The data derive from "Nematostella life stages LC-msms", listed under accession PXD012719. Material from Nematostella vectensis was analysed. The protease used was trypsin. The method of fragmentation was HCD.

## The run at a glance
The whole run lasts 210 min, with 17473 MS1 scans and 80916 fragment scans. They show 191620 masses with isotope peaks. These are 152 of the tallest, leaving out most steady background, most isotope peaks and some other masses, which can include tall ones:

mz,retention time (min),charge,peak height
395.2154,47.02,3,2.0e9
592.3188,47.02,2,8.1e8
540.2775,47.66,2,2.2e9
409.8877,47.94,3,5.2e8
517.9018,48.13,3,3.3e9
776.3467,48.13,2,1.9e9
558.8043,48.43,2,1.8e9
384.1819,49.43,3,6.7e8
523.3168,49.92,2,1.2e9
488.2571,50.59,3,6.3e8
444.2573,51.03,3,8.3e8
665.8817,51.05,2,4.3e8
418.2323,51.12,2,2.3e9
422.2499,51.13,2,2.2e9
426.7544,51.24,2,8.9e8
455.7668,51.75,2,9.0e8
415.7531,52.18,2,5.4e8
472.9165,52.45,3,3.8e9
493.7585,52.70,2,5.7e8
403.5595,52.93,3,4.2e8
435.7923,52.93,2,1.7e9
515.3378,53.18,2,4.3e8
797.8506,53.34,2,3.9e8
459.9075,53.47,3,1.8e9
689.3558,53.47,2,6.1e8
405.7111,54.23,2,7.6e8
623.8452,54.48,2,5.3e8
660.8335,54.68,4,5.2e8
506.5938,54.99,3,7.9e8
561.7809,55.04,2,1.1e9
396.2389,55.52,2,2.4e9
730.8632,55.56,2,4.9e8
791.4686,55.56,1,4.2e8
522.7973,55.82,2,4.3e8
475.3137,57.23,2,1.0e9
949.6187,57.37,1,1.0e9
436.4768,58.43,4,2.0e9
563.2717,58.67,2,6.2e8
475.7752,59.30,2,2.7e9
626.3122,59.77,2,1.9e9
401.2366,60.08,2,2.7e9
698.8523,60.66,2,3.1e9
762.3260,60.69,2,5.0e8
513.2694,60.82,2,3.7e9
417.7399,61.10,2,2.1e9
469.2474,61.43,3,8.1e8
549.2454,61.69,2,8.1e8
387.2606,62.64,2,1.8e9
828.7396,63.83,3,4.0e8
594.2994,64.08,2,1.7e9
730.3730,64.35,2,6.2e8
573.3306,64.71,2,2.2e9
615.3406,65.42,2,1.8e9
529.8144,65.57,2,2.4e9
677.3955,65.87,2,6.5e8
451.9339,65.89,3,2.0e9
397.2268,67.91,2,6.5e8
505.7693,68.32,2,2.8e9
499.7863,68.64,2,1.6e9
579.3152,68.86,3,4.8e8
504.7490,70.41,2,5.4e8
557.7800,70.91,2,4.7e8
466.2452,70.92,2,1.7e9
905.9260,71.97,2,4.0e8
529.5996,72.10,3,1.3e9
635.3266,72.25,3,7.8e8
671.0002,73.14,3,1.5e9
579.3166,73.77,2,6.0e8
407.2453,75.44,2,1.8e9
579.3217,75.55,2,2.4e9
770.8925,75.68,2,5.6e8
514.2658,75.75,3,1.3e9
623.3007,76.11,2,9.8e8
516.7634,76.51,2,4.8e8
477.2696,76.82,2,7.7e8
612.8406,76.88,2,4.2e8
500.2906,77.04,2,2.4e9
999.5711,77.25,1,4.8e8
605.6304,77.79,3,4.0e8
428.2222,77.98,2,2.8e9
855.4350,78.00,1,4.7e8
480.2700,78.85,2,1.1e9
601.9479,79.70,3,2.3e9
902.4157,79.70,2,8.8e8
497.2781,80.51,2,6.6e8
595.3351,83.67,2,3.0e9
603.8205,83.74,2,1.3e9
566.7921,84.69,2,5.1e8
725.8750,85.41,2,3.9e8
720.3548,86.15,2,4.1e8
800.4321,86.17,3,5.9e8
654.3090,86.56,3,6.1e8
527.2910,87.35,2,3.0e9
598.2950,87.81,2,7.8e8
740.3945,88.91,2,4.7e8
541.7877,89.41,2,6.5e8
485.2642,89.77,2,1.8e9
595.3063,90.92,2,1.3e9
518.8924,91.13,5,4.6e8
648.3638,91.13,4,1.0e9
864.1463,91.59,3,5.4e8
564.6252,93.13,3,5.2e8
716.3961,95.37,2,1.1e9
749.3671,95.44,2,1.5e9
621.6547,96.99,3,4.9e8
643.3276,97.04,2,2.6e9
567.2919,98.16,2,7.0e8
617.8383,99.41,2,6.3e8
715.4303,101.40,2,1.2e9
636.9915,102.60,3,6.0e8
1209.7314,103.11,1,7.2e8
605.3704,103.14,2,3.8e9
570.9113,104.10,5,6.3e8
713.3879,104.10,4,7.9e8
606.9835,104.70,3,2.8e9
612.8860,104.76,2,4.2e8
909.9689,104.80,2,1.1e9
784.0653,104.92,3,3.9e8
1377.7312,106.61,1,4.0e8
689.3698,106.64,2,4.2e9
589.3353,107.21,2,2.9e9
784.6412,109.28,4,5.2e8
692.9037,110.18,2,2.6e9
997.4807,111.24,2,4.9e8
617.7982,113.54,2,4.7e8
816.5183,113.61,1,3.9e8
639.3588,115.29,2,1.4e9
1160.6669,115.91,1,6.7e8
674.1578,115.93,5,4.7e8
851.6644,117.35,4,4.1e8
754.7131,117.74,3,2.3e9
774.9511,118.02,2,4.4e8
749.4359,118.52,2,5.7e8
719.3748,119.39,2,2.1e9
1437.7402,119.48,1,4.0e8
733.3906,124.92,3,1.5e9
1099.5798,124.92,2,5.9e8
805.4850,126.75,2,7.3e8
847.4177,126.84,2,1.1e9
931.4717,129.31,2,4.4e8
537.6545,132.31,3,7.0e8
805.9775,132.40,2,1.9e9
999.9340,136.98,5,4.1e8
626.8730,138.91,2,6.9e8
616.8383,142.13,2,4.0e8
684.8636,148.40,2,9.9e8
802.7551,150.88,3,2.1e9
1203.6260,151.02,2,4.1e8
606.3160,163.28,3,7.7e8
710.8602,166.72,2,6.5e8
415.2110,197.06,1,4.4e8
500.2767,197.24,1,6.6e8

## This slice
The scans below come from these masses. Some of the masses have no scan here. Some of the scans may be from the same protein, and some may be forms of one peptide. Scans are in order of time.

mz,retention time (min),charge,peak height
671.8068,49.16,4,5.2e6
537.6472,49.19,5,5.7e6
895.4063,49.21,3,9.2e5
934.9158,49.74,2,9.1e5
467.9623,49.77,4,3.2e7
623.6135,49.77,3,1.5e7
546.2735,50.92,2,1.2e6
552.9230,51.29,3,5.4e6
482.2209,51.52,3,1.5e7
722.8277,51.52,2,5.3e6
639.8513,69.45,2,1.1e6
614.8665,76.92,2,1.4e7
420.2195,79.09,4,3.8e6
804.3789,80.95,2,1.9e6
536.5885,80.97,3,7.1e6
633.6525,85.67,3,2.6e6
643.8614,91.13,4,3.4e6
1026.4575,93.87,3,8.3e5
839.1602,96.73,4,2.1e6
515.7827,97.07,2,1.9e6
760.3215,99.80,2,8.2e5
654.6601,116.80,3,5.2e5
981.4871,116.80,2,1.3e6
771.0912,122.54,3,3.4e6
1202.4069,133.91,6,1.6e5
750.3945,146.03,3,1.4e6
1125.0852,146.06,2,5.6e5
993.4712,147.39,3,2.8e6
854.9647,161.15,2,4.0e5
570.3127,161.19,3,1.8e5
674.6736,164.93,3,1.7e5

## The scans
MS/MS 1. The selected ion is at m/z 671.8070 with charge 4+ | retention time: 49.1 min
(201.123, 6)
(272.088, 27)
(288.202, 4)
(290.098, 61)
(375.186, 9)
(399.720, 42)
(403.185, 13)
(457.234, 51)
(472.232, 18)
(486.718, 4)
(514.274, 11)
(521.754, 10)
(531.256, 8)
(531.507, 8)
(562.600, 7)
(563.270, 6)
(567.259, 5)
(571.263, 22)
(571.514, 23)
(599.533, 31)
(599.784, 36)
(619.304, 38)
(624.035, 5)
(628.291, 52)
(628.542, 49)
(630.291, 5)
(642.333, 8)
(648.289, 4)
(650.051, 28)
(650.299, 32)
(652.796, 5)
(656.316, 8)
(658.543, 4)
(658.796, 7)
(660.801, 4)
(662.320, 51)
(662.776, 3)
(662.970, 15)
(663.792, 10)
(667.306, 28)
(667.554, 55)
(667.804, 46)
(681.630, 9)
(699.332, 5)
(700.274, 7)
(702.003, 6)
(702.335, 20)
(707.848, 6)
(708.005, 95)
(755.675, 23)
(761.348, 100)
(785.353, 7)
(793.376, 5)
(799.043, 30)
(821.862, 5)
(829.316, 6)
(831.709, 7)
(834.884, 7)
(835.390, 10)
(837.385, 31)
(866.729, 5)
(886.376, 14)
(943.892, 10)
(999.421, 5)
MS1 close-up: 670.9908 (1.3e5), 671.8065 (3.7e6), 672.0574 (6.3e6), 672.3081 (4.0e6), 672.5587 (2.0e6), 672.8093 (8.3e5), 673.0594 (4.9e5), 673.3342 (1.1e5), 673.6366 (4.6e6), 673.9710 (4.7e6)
Annotated peaks: y_19(3+) 761.348, y_18(3+) 708.005, b_3 290.098, prec-17(4+) 667.554, y_21(4+) 628.291, y_17(3+) 662.320, y_7(2+) 457.234, y_21(4+) iso1 628.542, prec-17(4+) iso1 667.804, y_6(2+) 399.720, y_16(3+) 619.304, y_20(4+) iso1 599.784, y_22(4+) iso1 650.299, y_20(4+) 599.533, y_20(3+) 799.043, prec-18(4+) 667.306, y_22(4+) 650.051, b_3-18 272.088, y_11(3+) 472.232, b_16(2+) 886.376, b_4 403.185, y_4 514.274, b_17(2+) 943.892, y_8(2+) 521.754, y_14-17(2+) iso1 835.390, b_18(3+) 681.630, a_4 375.186, y_5 642.333, y_13-17(2+) 785.353, y_14-17(2+) 834.884, y_14(3+) 562.600, b_6 700.274, b_7 829.316, y_11(2+) 707.848, b_9 999.421, b_15(2+) 821.862, y_11-17(2+) 699.332
First choice: SSDLC(+57.02)HEGIVGDRSEEN(+0.98)RQPQNR (prob. 0.98)
Source protein: FERM domain-containing protein (NEMVEDRAFT_v1g247943, A7SXF9)

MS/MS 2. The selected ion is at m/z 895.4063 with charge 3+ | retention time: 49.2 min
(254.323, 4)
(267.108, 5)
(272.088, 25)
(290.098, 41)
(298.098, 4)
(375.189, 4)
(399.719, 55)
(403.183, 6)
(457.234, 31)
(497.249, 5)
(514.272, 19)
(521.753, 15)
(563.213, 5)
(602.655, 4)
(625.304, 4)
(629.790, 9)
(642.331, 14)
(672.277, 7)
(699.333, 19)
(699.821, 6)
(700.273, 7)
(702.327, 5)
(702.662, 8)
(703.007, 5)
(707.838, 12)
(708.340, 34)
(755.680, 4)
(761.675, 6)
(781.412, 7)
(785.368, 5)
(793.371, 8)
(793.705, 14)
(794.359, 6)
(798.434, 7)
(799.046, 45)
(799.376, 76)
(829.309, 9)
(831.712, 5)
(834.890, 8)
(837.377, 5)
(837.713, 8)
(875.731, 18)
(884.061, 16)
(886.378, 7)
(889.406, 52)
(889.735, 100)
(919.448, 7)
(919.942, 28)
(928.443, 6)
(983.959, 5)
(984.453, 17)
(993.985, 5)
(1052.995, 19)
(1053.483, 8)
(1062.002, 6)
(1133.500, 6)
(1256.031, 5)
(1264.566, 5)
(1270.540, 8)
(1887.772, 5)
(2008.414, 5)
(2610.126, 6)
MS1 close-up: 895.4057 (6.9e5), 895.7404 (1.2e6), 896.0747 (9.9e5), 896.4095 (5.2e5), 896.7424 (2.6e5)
The same neutral mass as scan 1, in a different charge state and at about the same time. Recurring here: that scan's b_16(2+), y_4, y_5, y_6(2+), y_7(2+), y_8(2+), y_11(2+) and y_20(3+).
Annotated peaks: prec-17(3+) 889.735, y_20(3+) iso1 799.376, y_6(2+) 399.719, prec-18(3+) 889.406, y_20(3+) 799.046, b_3 290.098, y_7(2+) 457.234, y_16-17(2+) 919.942, b_3-18 272.088, y_18-17(2+) 1052.995, y_4 514.272, y_11-17(2+) 699.333, y_17-17(2+) 984.453, y_8(2+) 521.753, y_5 642.331, y_11(2+) 707.838, y_10(2+) 629.790, b_7 829.309, b_12 1270.540, y_14-17(2+) 834.890, y_16-18(2+) 919.448, b_16(2+) 886.378, a_6 672.277, b_6 700.273, y_6-17 781.412, y_6 798.434, y_16(2+) 928.443, b_4 403.183, y_17-18(2+) 983.959, int. HE 267.108, b_5 563.213, y_4-17 497.249, int. C(+57.02)H 298.098, y_5-17 625.304, a_4 375.189
First choice: SSDLC(+57.02)HEGIVGDRSEEN(+0.98)RQPQNR (prob. 0.99)
Source protein: FERM domain-containing protein (NEMVEDRAFT_v1g247943, A7SXF9)

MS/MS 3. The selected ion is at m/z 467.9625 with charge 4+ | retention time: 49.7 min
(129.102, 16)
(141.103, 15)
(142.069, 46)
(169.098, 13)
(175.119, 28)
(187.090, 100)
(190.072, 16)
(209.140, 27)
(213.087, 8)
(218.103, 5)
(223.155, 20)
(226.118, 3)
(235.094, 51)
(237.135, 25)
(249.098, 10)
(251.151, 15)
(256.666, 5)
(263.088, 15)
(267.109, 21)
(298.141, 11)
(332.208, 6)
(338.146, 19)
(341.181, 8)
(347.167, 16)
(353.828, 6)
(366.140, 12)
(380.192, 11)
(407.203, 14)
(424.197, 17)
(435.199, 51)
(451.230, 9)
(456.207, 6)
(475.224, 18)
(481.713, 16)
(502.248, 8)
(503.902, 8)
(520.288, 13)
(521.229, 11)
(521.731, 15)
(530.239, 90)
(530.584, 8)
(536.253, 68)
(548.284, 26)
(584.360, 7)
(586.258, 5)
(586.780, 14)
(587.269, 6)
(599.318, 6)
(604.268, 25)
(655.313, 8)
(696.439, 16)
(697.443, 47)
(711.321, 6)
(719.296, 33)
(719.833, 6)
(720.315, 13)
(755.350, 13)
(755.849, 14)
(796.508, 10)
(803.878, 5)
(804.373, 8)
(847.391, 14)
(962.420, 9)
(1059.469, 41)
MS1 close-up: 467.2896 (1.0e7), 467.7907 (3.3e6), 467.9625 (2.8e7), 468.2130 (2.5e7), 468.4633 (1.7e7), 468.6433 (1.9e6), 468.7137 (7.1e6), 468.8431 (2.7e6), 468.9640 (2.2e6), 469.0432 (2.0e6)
Annotated peaks: y_9(2+) 530.239, y_14(3+) 536.253, y_15(4+) 435.199, a_2 235.094, y_9 1059.469, y_6 719.296, y_1 175.119, int. PAEHI 548.284, y_5 604.268, int. EH 267.109, int. HI-28 223.155, int. AEH 338.146, y_4 475.224, y_7(2+) 424.197, y_8(2+) 481.713, y_3 347.167, int. HI 251.151, int. PA-28 141.103, b_2 263.088, y_9-17(2+) 521.731, y_7 847.391, y_13(2+) iso1 755.849, y_10(2+) 586.780, y_13(2+) 755.350, int. PA 169.098, int. EHI 380.192, y_9-18(2+) 521.229, int. PAE 298.141, int. EH-18 249.098, y_8 962.420, int. AEHI 451.230, y_13(3+) 503.902, int. PD 213.087, y_11(2+) 655.313, y_14(2+) iso1 804.373, int. PDK 341.181, y_12(2+) 719.833, int. PDKD 456.207, y_9(3+) 353.828, y_12-17(2+) 711.321, y_5-18 586.258, y_14(2+) 803.878
First choice: MMPAEHIPDKDEQGDR (prob. 0.99)
Source protein: FERM domain-containing protein (NEMVEDRAFT_v1g247943, A7SXF9)

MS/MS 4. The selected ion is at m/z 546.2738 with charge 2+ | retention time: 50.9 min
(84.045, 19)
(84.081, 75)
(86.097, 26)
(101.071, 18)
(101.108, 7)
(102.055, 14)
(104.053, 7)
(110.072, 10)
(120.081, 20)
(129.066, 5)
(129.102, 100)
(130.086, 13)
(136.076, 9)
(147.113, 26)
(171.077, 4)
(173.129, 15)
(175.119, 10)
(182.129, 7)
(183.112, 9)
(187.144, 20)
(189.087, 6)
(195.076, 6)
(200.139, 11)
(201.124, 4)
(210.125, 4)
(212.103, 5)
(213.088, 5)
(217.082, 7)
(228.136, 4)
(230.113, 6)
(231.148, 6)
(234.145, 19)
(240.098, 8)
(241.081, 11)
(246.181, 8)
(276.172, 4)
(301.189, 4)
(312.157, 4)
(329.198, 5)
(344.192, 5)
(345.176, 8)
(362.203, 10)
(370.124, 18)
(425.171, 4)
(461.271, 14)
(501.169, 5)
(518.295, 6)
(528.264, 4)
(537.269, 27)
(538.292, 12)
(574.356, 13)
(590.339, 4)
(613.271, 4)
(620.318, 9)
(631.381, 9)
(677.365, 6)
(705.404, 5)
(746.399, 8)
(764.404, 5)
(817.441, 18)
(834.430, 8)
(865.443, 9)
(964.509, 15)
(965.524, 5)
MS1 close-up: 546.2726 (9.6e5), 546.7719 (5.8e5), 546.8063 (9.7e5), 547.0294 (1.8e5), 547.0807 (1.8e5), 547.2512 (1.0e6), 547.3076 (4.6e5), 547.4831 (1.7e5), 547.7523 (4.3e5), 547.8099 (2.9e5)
Annotated peaks: y_1-18 129.102, immonium K-17 84.081, prec-18(2+) 537.269, y_1 147.113, immonium L/I 86.097, immonium E-18 84.045, y_2 234.145, a_1 101.071, b_3-17 370.124, y_4 461.271, immonium E 102.055, y_1-17 130.086, y_5 574.356, b_2-17 241.081, y_3 362.203, b_2-18 240.098, y_3-17 345.176, y_7 834.430, immonium M 104.053, immonium K 101.108, a_2 230.113, y_3-18 344.192, b_4-17 501.169, b_5-18 613.271
First choice: QEEMLVQSK (prob. 0.99)
Source protein: FERM domain-containing protein (NEMVEDRAFT_v1g247943, A7SXF9)

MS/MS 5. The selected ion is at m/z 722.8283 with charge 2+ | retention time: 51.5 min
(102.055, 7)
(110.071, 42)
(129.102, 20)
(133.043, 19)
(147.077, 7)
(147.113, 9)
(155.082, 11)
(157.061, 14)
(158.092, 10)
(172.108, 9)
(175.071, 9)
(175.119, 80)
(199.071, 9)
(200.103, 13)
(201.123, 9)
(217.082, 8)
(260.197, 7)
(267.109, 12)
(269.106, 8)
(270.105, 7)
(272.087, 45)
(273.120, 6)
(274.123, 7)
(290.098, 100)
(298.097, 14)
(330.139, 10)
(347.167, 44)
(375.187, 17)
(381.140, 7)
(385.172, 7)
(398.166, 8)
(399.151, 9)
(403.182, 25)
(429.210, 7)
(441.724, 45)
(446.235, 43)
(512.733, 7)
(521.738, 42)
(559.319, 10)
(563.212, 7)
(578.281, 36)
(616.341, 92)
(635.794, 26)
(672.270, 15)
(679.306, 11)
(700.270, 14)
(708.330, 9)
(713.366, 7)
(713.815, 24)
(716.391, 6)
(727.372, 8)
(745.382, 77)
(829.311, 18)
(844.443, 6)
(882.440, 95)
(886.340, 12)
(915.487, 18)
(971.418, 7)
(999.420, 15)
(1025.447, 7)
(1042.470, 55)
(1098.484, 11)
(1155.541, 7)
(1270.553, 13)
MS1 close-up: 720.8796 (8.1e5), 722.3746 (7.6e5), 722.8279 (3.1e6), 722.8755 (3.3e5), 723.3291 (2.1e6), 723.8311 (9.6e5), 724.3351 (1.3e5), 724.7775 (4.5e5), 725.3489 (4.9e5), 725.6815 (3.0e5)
Compared with scan 2, this peptide measures about 1239.56 Da lighter. The peaks in common include scan 2's b_3, b_4, b_5, b_6 and b_7.
Annotated peaks: b_3 290.098, y_8 882.440, y_6 616.341, y_1 175.119, y_7 745.382, y_9 1042.470, y_8(2+) 441.724, b_3-18 272.087, y_3 347.167, y_4 446.235, y_9(2+) 521.738, immonium H 110.071, y_10(2+) 578.281, y_11(2+) 635.794, b_4 403.182, prec-18(2+) 713.815, immonium C(cam) 133.043, b_7 829.311, a_4 375.187, b_9 999.420, b_6 700.270, int. C(+57.02)H 298.097, b_2-18 157.061, b_8 886.340, int. HE 267.109, b_10 1098.484, y_12(2+) 679.306, y_3-17 330.139, y_5 559.319, y_1-17 158.092, b_2 175.071, y_7-18 727.372, b_5 563.212, a_2 147.077, y_9-17 1025.447, immonium E 102.055, int. LC(+57.02) 274.123, y_4-17 429.210, y_9-18(2+) 512.733, b_4-18 385.172, a_9 971.418, y_2-17 273.120
First choice: SSDLC(+57.02)HEGIVGDR (prob. 0.99)
Source protein: FERM domain-containing protein (NEMVEDRAFT_v1g247943, A7SXF9)

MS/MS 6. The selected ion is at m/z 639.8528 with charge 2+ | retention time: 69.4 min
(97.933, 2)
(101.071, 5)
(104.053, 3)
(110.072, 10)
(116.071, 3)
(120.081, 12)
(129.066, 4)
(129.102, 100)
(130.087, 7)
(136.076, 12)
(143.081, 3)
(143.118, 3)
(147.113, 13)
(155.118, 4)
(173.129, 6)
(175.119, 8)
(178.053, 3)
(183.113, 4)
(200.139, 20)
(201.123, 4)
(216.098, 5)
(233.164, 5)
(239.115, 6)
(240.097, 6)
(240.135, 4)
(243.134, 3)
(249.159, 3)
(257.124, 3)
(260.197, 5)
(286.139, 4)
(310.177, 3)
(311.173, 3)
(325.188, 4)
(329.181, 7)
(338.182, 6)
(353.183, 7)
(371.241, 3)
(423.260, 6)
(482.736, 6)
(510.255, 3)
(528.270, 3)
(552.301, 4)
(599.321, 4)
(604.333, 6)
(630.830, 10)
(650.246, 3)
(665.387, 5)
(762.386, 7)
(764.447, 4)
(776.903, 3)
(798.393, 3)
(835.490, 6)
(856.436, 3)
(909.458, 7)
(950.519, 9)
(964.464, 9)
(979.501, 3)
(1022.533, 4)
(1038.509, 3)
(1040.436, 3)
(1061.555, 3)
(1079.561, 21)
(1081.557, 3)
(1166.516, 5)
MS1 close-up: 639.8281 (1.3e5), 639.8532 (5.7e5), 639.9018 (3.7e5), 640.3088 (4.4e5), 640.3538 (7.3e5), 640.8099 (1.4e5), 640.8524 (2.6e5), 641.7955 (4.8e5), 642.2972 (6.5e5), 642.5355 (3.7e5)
Annotated peaks: y_1-18 129.102, y_9 1079.561, b_2 200.139, y_1 147.113, immonium Y 136.076, y_8 950.519, b_3 329.181, y_1-17 130.087, y_10(2+) 604.333, y_3 423.260, y_7 835.490, y_5 665.387, y_2 260.197, int. DAV 286.139, y_4 552.301, b_2-17 183.113, b_3-18 311.173, b_8 856.436, b_9(2+) 510.255, y_9-18 1061.555
First choice: AKEDAVIEYLK (prob. 0.99)
Source protein: FERM domain-containing protein (NEMVEDRAFT_v1g247943, A7SXF9)

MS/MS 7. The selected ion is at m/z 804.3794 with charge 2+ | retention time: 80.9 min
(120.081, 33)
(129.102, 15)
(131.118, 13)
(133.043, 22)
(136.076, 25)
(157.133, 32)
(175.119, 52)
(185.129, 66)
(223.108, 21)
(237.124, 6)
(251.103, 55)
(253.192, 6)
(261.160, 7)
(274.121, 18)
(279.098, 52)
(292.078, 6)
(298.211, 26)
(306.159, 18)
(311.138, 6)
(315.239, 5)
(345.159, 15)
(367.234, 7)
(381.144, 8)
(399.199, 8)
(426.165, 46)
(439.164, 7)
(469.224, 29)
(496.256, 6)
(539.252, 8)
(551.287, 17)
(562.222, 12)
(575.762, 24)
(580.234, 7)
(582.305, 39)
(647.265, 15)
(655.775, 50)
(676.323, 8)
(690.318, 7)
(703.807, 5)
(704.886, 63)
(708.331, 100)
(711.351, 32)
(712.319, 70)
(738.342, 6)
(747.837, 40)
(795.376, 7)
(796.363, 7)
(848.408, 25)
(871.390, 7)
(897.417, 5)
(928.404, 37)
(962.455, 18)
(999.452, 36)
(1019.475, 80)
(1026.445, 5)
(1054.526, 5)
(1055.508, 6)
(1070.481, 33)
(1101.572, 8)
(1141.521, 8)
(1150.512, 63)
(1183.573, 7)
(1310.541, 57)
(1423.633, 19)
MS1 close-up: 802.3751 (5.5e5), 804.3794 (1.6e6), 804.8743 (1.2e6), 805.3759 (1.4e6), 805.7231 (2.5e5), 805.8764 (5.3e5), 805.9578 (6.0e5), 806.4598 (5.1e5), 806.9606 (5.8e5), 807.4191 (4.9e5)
Annotated peaks: y_8 1019.475, y_11(2+) 712.319, b_2 185.129, y_9 1150.512, y_10 1310.541, y_1 175.119, y_10(2+) 655.775, y_12(2+) 747.837, y_4 582.305, y_5 711.351, a_2 157.133, y_3 469.224, b_3 298.211, y_6 848.408, immonium Y 136.076, y_9(2+) 575.762, immonium C(cam) 133.043, y_11 1423.633, y_2 306.159, y_7 962.455, int. LC(+57.02) 274.121, y_10-17(2+) 647.265, int. ALC(+57.02) 345.159, prec-18(2+) 795.376, int. C(+57.02)M 292.078, b_9 1026.445, y_11-17(2+) 703.807, b_8 897.417
First choice: LALC(+57.02)MGNHELYMR (prob. 0.99)
Source protein: FERM domain-containing protein (NEMVEDRAFT_v1g247943, A7SXF9)

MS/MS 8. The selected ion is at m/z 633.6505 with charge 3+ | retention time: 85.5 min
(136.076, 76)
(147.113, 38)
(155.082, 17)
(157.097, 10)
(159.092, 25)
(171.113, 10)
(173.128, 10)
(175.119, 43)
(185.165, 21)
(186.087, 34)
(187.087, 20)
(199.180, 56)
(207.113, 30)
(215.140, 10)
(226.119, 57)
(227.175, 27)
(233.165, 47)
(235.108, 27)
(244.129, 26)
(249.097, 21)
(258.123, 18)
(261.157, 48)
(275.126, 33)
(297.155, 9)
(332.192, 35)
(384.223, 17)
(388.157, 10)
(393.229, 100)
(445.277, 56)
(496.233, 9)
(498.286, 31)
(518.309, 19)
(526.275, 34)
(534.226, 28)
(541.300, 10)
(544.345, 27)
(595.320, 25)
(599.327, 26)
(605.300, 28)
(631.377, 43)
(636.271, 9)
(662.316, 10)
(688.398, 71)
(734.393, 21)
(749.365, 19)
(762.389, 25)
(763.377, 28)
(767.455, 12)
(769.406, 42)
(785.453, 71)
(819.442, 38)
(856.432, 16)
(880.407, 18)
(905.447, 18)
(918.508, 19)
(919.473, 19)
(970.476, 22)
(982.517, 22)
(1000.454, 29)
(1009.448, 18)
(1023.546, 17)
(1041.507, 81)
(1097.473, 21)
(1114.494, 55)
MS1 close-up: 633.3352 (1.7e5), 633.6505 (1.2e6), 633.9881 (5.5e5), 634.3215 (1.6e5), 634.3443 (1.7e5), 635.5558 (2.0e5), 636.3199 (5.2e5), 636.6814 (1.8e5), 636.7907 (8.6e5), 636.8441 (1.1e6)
Annotated peaks: y_8(2+) 393.229, y_8 785.453, y_7 688.398, y_4 445.277, b_9 1114.494, b_2 261.157, a_2 233.165, y_6 631.377, y_1 147.113, y_3 332.192, b_4 526.275, b_8 1000.454, y_5 544.345, y_2-17 244.129, b_9-17 1097.473, y_8-18(2+) 384.223
First choice: LFQHPDFDNPGSVLANK (prob. 0.99)
Source protein: Eukaryotic translation initiation factor 2A (NEMVEDRAFT_v1g243561, A7S8G4)

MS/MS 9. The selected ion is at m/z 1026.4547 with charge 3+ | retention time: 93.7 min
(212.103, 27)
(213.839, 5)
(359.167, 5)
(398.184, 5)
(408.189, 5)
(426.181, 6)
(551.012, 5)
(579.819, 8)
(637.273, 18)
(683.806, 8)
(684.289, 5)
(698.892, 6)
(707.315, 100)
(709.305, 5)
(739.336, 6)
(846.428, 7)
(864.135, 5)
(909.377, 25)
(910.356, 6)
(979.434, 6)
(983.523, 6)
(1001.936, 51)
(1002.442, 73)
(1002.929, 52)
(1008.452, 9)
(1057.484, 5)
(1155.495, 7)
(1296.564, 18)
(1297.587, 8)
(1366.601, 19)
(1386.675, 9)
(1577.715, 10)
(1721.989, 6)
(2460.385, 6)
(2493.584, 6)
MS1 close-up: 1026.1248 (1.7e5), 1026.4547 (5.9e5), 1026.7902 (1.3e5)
Annotated peaks: y_6 707.315, y_18(2+) iso1 1002.442, y_18(2+) 1001.936, int. PN 212.103, y_8 909.377, y_12 1366.601, int. PPC(+57.02)APN 637.273, y_14 1577.715, y_9 1008.452, y_12(2+) 683.806, y_10 1155.495, int. PPC(+57.02)A 426.181
First choice: GNQGISMVEGTPPC(+57.02)APNPNFVSDPSSTC(+57.02)R at M+1 (prob. 0.60); else GN(+0.98)QGISMVEGTPPC(+57.02)APNPNFVSDPSSTC(+57.02)R (prob. 0.20)
Source protein: Eukaryotic translation initiation factor 2A (NEMVEDRAFT_v1g243561, A7S8G4), if the peptide is right

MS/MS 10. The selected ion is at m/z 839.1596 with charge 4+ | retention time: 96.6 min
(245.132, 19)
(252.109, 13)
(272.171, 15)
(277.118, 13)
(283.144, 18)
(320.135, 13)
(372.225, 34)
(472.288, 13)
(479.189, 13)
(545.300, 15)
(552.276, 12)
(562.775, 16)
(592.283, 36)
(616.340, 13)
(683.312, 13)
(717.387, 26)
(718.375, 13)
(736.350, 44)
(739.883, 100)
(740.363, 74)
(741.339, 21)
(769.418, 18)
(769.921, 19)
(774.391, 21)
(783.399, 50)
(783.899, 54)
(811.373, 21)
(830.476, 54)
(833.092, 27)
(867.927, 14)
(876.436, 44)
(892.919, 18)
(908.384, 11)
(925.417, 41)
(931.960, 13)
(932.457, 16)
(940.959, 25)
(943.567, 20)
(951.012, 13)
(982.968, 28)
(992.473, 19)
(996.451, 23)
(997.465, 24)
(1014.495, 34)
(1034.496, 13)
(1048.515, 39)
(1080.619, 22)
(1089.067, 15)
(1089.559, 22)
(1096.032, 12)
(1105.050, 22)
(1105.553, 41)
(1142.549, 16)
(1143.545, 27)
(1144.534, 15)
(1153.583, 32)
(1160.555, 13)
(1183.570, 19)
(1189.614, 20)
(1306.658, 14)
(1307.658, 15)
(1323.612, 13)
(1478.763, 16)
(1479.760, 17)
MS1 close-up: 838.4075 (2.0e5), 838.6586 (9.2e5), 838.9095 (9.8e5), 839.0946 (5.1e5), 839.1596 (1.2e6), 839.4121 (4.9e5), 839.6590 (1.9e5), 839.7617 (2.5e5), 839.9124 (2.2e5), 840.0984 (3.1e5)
Annotated peaks: y_14(2+) 739.883, y_15(2+) iso1 783.899, y_8 830.476, y_15(2+) 783.399, y_16(2+) 876.436, y_18(2+) 1014.495, b_11-17 1143.545, y_7 717.387, y_17(2+) 940.959, y_10 1080.619, y_15-18(2+) 774.391, y_9 943.567, b_2 245.132, y_14 iso1 1479.760, y_17-17(2+) 932.457, b_11-18 1142.549, y_14 1478.763, y_5 545.300, y_2 272.171, y_16-17(2+) 867.927, b_12 1323.612, y_17-18(2+) 931.960, y_6 616.340, b_11 1160.555, y_9(2+) 472.288, y_19(2+) 1096.032
First choice: MISKPQASDTTYFEWSPDGEHILTATTAPR at M+3 (prob. 0.90)
Source protein: Eukaryotic translation initiation factor 2A (NEMVEDRAFT_v1g243561, A7S8G4)

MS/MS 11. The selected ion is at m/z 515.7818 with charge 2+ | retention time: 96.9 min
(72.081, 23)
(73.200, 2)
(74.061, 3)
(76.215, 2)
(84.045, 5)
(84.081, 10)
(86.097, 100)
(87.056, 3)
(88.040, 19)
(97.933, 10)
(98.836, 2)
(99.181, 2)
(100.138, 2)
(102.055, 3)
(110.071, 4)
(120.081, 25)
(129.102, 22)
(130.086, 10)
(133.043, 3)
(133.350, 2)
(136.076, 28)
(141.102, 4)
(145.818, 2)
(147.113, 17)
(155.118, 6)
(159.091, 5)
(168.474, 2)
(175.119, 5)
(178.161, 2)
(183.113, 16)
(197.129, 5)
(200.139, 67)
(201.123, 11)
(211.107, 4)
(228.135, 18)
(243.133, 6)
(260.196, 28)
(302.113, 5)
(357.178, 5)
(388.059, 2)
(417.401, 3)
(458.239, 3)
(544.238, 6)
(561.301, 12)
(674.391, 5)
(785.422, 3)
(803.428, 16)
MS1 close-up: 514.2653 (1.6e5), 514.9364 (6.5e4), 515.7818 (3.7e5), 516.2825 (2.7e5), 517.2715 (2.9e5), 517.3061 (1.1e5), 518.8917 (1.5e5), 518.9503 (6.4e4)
Annotated peaks: immonium L/I 86.097, a_2 200.139, y_2 260.196, y_1-18 129.102, immonium D 88.040, b_2 228.135, y_1 147.113, y_6 803.428, y_4 561.301, immonium K-17 84.081, y_1-17 130.086, int. EIWD 544.238, int. LE 243.133, b_3 357.178, immonium W 159.091, y_5 674.391, immonium E-18 84.045, int. WD 302.113, b_2-17 211.107, a_1 87.056, y_6-18 785.422, immonium E 102.055
First choice: NLEIWDIK (prob. 0.98)
Source protein: Eukaryotic translation initiation factor 2A (NEMVEDRAFT_v1g243561, A7S8G4)

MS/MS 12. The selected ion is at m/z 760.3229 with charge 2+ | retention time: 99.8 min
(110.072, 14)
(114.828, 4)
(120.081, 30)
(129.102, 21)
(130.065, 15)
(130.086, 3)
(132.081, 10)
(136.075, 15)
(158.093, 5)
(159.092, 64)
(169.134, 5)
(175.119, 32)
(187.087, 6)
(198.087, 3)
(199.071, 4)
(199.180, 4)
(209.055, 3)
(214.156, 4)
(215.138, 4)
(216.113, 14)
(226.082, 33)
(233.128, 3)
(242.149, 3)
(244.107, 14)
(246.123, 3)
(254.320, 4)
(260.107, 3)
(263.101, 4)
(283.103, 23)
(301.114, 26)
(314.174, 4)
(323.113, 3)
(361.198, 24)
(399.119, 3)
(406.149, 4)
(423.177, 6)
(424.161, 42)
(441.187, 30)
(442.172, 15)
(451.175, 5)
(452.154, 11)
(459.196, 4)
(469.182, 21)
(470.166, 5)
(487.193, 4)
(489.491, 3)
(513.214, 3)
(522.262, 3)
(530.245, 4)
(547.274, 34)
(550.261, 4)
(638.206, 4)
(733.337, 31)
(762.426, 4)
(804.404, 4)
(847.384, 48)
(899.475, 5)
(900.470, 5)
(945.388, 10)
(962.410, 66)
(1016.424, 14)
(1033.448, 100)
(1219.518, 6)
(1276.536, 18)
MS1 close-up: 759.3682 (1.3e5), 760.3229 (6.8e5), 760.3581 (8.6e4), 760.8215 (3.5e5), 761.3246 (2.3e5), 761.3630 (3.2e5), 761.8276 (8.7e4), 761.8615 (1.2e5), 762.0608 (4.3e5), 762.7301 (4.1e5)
Annotated peaks: y_8 1033.448, y_7 962.410, immonium W 159.092, y_6 847.384, y_3 547.274, b_2-18 226.082, y_1 175.119, y_5 733.337, b_3 301.114, y_2 361.198, b_3-18 283.103, b_4-18 469.182, y_10 1276.536, int. GW 244.107, y_8-17 1016.424, int. GW-28 216.113, y_7-17 945.388, y_9 1219.518, b_4-17 470.166, y_1-17 158.093, a_4 459.196, y_3-17 530.245, b_4 487.193
First choice: ENGWADNGEWWR (prob. 0.99)
Source protein: Angiotensin-converting enzyme (NEMVEDRAFT_v1g190941, A7SKY7)

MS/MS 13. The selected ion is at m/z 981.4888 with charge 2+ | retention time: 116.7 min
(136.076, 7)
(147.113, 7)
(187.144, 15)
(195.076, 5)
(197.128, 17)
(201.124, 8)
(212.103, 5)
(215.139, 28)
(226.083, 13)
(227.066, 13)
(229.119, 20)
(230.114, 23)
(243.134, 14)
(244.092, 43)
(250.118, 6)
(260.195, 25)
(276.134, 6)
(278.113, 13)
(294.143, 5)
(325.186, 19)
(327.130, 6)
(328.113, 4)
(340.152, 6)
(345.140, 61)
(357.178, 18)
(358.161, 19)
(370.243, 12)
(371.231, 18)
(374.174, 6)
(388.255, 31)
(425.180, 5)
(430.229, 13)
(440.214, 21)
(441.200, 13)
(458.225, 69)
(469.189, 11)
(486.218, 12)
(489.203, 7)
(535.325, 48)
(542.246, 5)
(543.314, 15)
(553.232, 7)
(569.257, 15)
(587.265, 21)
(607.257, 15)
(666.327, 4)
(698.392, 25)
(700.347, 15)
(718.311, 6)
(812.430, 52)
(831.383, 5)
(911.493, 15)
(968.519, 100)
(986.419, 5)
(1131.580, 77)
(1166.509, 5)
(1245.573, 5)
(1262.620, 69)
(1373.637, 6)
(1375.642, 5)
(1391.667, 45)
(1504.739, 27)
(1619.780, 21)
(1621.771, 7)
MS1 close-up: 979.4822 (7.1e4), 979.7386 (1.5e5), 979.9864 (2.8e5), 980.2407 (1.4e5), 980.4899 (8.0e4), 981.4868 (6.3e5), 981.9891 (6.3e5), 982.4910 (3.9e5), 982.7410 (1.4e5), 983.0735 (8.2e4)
Annotated peaks: y_8 968.519, y_9 1131.580, y_10 1262.620, b_4 458.225, int. TQD 345.140, y_6 812.430, y_4 535.325, y_11 1391.667, int. QD 244.092, y_3 388.255, b_2 215.139, y_12 1504.739, y_5 698.392, y_2 260.195, int. TQ 230.114, b_4-18 440.214, y_13 1619.780, int. DL 229.119, int. DLE 358.161, b_3-18 325.186, y_3-17 371.231, int. QDL 357.178, b_2-18 197.128, a_2 187.144, b_6 700.347, y_7 911.493, int. LE 243.134, a_4 430.229, b_4-17 441.200, int. NY 278.113, int. QDLE 486.218, y_3-18 370.243, int. DL-28 201.124, y_1 147.113, immonium Y 136.076, int. DLEM 489.203, int. DLE-18 340.152, int. FQ 276.134, y_11-18 1373.637, int. TQD-18 327.130, int. NY-28 250.118, int. LEM 374.174, b_7 831.383, int. TQ-18 212.103, int. NYF 425.180
First choice: ITQDLEMYGVNYFQIK (prob. 0.99)
Source protein: FERM domain-containing protein (NEMVEDRAFT_v1g247943, A7SXF9)

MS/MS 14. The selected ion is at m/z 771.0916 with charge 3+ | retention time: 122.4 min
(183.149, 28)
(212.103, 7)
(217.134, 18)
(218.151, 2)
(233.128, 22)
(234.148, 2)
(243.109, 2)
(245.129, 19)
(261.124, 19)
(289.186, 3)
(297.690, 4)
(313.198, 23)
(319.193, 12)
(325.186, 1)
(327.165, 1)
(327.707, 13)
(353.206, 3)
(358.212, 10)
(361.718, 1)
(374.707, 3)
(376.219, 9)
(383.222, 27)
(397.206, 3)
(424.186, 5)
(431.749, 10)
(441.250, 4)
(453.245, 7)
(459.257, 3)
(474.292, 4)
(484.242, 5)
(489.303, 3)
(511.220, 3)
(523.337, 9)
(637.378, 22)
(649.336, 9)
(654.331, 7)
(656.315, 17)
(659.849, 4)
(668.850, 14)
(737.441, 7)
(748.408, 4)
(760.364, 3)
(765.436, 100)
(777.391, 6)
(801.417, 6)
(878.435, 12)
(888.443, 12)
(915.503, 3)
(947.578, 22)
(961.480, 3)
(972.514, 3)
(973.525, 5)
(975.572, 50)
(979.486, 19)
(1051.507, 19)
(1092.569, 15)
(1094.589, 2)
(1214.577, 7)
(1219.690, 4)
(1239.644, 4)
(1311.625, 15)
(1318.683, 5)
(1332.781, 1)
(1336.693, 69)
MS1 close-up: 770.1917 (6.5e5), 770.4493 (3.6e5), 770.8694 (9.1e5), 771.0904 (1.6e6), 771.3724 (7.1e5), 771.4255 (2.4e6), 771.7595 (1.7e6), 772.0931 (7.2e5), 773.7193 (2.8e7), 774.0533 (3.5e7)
Annotated peaks: y_10 1336.693, b_9 975.572, a_9 947.578, y_8 1092.569, y_10(2+) 668.850, b_7(2+) 358.212, b_8(2+) 431.749, y_10-18 1318.683, y_9 1239.644, b_11 1219.690, y_10-18(2+) 659.849
First choice: MALSKIAFLPFGYLLEK(+27.99)WR (prob. 0.30)
Source protein: Angiotensin-converting enzyme (NEMVEDRAFT_v1g190941, A7SKY7), if the peptide is right

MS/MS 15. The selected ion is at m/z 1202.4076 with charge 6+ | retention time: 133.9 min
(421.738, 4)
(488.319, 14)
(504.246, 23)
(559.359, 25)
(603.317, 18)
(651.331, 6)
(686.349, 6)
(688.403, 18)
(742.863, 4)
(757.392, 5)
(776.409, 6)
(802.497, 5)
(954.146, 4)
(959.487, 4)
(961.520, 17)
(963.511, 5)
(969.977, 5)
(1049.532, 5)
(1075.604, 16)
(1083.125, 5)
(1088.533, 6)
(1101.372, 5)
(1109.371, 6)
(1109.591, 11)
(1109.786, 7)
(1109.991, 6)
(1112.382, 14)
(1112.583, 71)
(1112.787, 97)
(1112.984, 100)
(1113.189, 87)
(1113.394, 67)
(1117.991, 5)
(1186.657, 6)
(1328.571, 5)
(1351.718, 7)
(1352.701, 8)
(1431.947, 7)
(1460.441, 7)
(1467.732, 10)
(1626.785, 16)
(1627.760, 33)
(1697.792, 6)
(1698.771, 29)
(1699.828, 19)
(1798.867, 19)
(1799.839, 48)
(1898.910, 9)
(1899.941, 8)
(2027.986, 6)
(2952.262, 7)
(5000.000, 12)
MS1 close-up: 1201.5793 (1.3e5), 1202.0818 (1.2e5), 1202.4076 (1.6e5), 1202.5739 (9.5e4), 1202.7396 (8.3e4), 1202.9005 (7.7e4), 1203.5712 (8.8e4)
Annotated peaks: none made
First choice: no peptide assigned

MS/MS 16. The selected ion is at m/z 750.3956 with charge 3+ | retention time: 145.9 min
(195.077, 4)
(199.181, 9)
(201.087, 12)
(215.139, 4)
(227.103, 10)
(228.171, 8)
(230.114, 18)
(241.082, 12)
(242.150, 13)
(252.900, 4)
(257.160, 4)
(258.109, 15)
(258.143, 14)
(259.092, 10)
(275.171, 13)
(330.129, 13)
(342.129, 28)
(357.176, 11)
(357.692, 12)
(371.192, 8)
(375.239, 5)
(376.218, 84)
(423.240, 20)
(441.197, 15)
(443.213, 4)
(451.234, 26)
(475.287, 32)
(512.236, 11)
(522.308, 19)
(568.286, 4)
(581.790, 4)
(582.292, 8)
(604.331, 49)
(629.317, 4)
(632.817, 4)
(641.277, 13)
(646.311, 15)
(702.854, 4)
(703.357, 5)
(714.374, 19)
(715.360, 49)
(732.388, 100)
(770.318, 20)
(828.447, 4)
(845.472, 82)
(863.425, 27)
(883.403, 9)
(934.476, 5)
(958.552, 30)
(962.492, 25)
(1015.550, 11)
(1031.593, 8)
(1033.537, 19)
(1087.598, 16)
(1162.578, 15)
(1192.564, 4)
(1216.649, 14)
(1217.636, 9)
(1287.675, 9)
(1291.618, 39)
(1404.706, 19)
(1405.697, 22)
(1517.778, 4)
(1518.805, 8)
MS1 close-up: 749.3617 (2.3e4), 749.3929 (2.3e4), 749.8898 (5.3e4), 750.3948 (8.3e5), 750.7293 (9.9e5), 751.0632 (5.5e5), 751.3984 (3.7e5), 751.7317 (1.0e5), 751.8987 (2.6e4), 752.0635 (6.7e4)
Annotated peaks: y_6 732.388, y_3 376.218, y_7 845.472, y_5 604.331, y_6-17 715.360, b_11 1291.618, y_4 475.287, y_8 958.552, int. PED 342.129, b_7 863.425, b_8 962.492, y_7(2+) 423.240, b_9 1033.537, b_4 522.308, y_6-18 714.374, b_12 1404.706, int. TQ 230.114, y_9 1087.598, int. PEDV 441.197, b_10 1162.578, int. QE 258.109, b_11(2+) 646.311, y_2-17 258.143, y_10 1216.649, int. AEE 330.129, int. PEDVAE 641.277, int. IQ 242.150, y_2 275.171, int. AE 201.087, y_6-18(2+) 357.692, int. EE-18 241.082, int. PEDVA 512.236, int. QEV 357.176, int. PE 227.103, int. EE 259.092, y_11 1287.675, b_2 228.171, int. IQE 371.192, b_3 375.239, b_12(2+) iso1 703.357, b_10(2+) 581.790, y_7-17 828.447, b_12(2+) 702.854, b_13 1517.778, y_2-18 257.160, int. AEEL 443.213
First choice: VKFFPEDVAEELIQEVTQK (prob. 0.99)
Source protein: FERM domain-containing protein (NEMVEDRAFT_v1g247943, A7SXF9)

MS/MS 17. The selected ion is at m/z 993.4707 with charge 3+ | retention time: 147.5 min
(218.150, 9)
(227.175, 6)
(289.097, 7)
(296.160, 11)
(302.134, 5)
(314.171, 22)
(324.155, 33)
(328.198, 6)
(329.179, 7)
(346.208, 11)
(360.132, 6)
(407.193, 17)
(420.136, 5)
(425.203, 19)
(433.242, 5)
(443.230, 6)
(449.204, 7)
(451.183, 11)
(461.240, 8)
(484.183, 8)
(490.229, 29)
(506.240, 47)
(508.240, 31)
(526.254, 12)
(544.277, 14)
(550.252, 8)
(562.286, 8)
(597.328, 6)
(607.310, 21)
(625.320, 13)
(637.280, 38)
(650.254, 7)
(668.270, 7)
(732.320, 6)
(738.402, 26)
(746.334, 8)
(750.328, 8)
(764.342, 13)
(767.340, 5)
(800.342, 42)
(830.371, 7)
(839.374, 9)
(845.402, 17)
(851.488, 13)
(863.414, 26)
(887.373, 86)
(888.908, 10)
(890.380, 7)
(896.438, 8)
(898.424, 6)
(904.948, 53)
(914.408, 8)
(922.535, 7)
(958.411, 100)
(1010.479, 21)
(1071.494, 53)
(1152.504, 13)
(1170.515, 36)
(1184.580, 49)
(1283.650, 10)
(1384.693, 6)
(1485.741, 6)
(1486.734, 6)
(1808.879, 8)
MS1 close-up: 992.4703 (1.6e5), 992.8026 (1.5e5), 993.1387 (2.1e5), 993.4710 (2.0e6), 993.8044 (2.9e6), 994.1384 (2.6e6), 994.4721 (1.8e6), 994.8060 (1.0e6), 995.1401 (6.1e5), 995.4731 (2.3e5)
Annotated peaks: y_8 958.411, y_7 887.373, y_16(2+) 904.948, y_9 1071.494, y_10 1184.580, y_4 506.240, y_6 800.342, y_5 637.280, b_10 1170.515, int. PPE 324.155, b_8 863.414, b_3 314.171, b_9 1010.479, int. PPET 425.203, b_8-18 845.402, b_5-18 544.277, b_7 764.342, int. PPETTV 625.320, b_10-18 1152.504, int. PPETT 526.254, y_3 346.208, int. FTSD 451.183, b_3-18 296.160, y_11 1283.650, y_2 218.150, int. C(+57.02)PPE 484.183, b_7-18 746.334, y_16 1808.879, b_5 562.286, y_16-17(2+) 896.438, b_4 461.240, y_3-17 329.179, int. SDVF 449.204, int. C(+57.02)Q 289.097, int. C(+57.02)QA 360.132, int. LL 227.175, b_4-18 443.230, y_3-18 328.198, y_13 iso1 1486.734, y_13 1485.741, y_12 1384.693, int. MC(+57.02)Q 420.136, int. SDV 302.134, a_4 433.242
First choice: EAIFTSDVFC(+57.02)PPETTVLLASYMC(+57.02)QAK (prob. 0.99)
Source protein: FERM domain-containing protein (NEMVEDRAFT_v1g247943, A7SXF9)

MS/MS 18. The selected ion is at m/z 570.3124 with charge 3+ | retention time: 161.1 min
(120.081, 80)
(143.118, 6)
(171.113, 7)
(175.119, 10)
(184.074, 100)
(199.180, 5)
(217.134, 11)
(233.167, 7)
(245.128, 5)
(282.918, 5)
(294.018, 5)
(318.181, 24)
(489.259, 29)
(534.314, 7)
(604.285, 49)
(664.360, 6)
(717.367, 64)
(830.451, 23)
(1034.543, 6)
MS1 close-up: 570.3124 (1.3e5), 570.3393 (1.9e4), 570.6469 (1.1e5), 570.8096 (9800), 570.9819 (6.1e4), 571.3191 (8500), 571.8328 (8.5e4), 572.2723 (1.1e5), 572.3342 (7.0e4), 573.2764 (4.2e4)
Annotated peaks: immonium F 120.081, y_5 717.367, y_4 604.285, y_3 489.259, b_3 318.181, y_6 830.451, int. PF-28 217.134, y_1 175.119, b_2 171.113, y_8 1034.543, a_2 143.118, int. PF 245.128
First choice: VAFLPFGFLIDQWR (prob. 0.99)
Source protein: Angiotensin-converting enzyme (NEMVEDRAFT_v1g190941, A7SKY7)

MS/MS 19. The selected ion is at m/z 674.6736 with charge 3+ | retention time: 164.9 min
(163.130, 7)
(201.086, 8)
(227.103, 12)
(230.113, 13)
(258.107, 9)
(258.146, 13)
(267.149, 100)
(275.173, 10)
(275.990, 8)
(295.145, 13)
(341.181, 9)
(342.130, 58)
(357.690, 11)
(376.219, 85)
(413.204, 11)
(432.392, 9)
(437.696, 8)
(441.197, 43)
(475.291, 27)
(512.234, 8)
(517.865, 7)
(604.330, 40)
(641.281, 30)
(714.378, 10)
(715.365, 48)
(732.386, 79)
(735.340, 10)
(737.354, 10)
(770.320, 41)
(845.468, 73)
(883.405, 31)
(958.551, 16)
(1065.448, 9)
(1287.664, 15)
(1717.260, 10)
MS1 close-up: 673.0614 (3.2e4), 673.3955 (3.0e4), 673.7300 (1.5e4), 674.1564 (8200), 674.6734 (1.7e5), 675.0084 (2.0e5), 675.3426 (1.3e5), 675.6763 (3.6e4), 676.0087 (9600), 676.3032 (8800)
Relative to scan 16, this peptide measures about 227.17 Da lighter. Shared peaks include that scan's y_2, y_3, y_4, y_5, y_6, y_7, y_8 and y_11. Moved by the same mass: scan 16's b_4 to 295.145 (b_2 here), b_8 to 735.340 (b_6 here).
Annotated peaks: a_2 267.149, y_3 376.219, y_6 732.386, y_7 845.468, int. PED 342.130, y_6-17 715.365, int. PEDV 441.197, y_5 604.330, int. PEDVAE 641.281, y_4 475.291, y_8 958.551, y_11 1287.664, int. TQ 230.113, b_2 295.145, y_2-17 258.146, int. PE 227.103, y_6-18(2+) 357.690, y_2 275.173, y_6-18 714.378, b_6 735.340, int. QE 258.107, int. PEDVA 512.234, int. AE 201.086
First choice: FFPEDVAEELIQEVTQK (prob. 0.99)
Source protein: FERM domain-containing protein (NEMVEDRAFT_v1g247943, A7SXF9)

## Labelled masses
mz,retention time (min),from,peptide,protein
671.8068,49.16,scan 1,SSDLC(+57.02)HEGIVGDRSEEN(+0.98)RQPQNR,FERM domain-containing protein (A7SXF9)
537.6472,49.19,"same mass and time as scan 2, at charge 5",SSDLC(+57.02)HEGIVGDRSEEN(+0.98)RQPQNR,FERM domain-containing protein (A7SXF9)
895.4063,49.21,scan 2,SSDLC(+57.02)HEGIVGDRSEEN(+0.98)RQPQNR,FERM domain-containing protein (A7SXF9)
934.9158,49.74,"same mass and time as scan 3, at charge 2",MMPAEHIPDKDEQGDR,FERM domain-containing protein (A7SXF9)
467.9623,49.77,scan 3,MMPAEHIPDKDEQGDR,FERM domain-containing protein (A7SXF9)
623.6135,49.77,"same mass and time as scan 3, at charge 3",MMPAEHIPDKDEQGDR,FERM domain-containing protein (A7SXF9)
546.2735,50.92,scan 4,QEEMLVQSK,FERM domain-containing protein (A7SXF9)
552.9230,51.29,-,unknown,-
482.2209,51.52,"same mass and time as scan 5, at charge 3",SSDLC(+57.02)HEGIVGDR,FERM domain-containing protein (A7SXF9)
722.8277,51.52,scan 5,SSDLC(+57.02)HEGIVGDR,FERM domain-containing protein (A7SXF9)
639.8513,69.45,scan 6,AKEDAVIEYLK,FERM domain-containing protein (A7SXF9)
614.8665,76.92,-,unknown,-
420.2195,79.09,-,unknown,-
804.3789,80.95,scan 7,LALC(+57.02)MGNHELYMR,FERM domain-containing protein (A7SXF9)
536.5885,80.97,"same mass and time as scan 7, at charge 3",LALC(+57.02)MGNHELYMR,FERM domain-containing protein (A7SXF9)
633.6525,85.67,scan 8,LFQHPDFDNPGSVLANK,Eukaryotic translation initiation factor 2A (A7S8G4)
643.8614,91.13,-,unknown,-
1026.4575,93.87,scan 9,GNQGISMVEGTPPC(+57.02)APNPNFVSDPSSTC(+57.02)R at M+1 (uncertain),"Eukaryotic translation initiation factor 2A (A7S8G4), if the peptide is right"
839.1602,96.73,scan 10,MISKPQASDTTYFEWSPDGEHILTATTAPR at M+3,Eukaryotic translation initiation factor 2A (A7S8G4)
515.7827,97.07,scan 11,NLEIWDIK,Eukaryotic translation initiation factor 2A (A7S8G4)
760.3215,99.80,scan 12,ENGWADNGEWWR,Angiotensin-converting enzyme (A7SKY7)
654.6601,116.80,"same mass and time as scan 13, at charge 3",ITQDLEMYGVNYFQIK,FERM domain-containing protein (A7SXF9)
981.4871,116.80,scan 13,ITQDLEMYGVNYFQIK,FERM domain-containing protein (A7SXF9)
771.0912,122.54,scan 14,MALSKIAFLPFGYLLEK(+27.99)WR (only a guess),"Angiotensin-converting enzyme (A7SKY7), if the peptide is right"
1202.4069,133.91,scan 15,unknown,-
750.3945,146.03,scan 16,VKFFPEDVAEELIQEVTQK,FERM domain-containing protein (A7SXF9)
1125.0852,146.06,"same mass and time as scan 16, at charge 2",VKFFPEDVAEELIQEVTQK,FERM domain-containing protein (A7SXF9)
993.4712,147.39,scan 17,EAIFTSDVFC(+57.02)PPETTVLLASYMC(+57.02)QAK,FERM domain-containing protein (A7SXF9)
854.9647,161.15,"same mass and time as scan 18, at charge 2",VAFLPFGFLIDQWR,Angiotensin-converting enzyme (A7SKY7)
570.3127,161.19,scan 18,VAFLPFGFLIDQWR,Angiotensin-converting enzyme (A7SKY7)
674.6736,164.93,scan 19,FFPEDVAEELIQEVTQK,FERM domain-containing protein (A7SXF9)

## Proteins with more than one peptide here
- Scans 1, 2, 3, 4, 5, 6, 7, 13, 16, 17 and 19: 10 peptides of FERM domain-containing protein (NEMVEDRAFT_v1g247943, A7SXF9). These scans cover residues 86-104, 112-137, 185-211, 283-295 and 475-522 of its 581 residues.
- Scans 8, 10 and 11: 3 peptides of Eukaryotic translation initiation factor 2A (NEMVEDRAFT_v1g243561, A7S8G4). These scans cover residues 108-115, 200-216 and 351-380 of its 572 residues. Scan 9 may belong here too.
- Scans 12 and 18: 2 peptides of Angiotensin-converting enzyme (NEMVEDRAFT_v1g190941, A7SKY7). These scans cover residues 660-671 and 902-915 of its 1096 residues. Scan 14 may belong here too.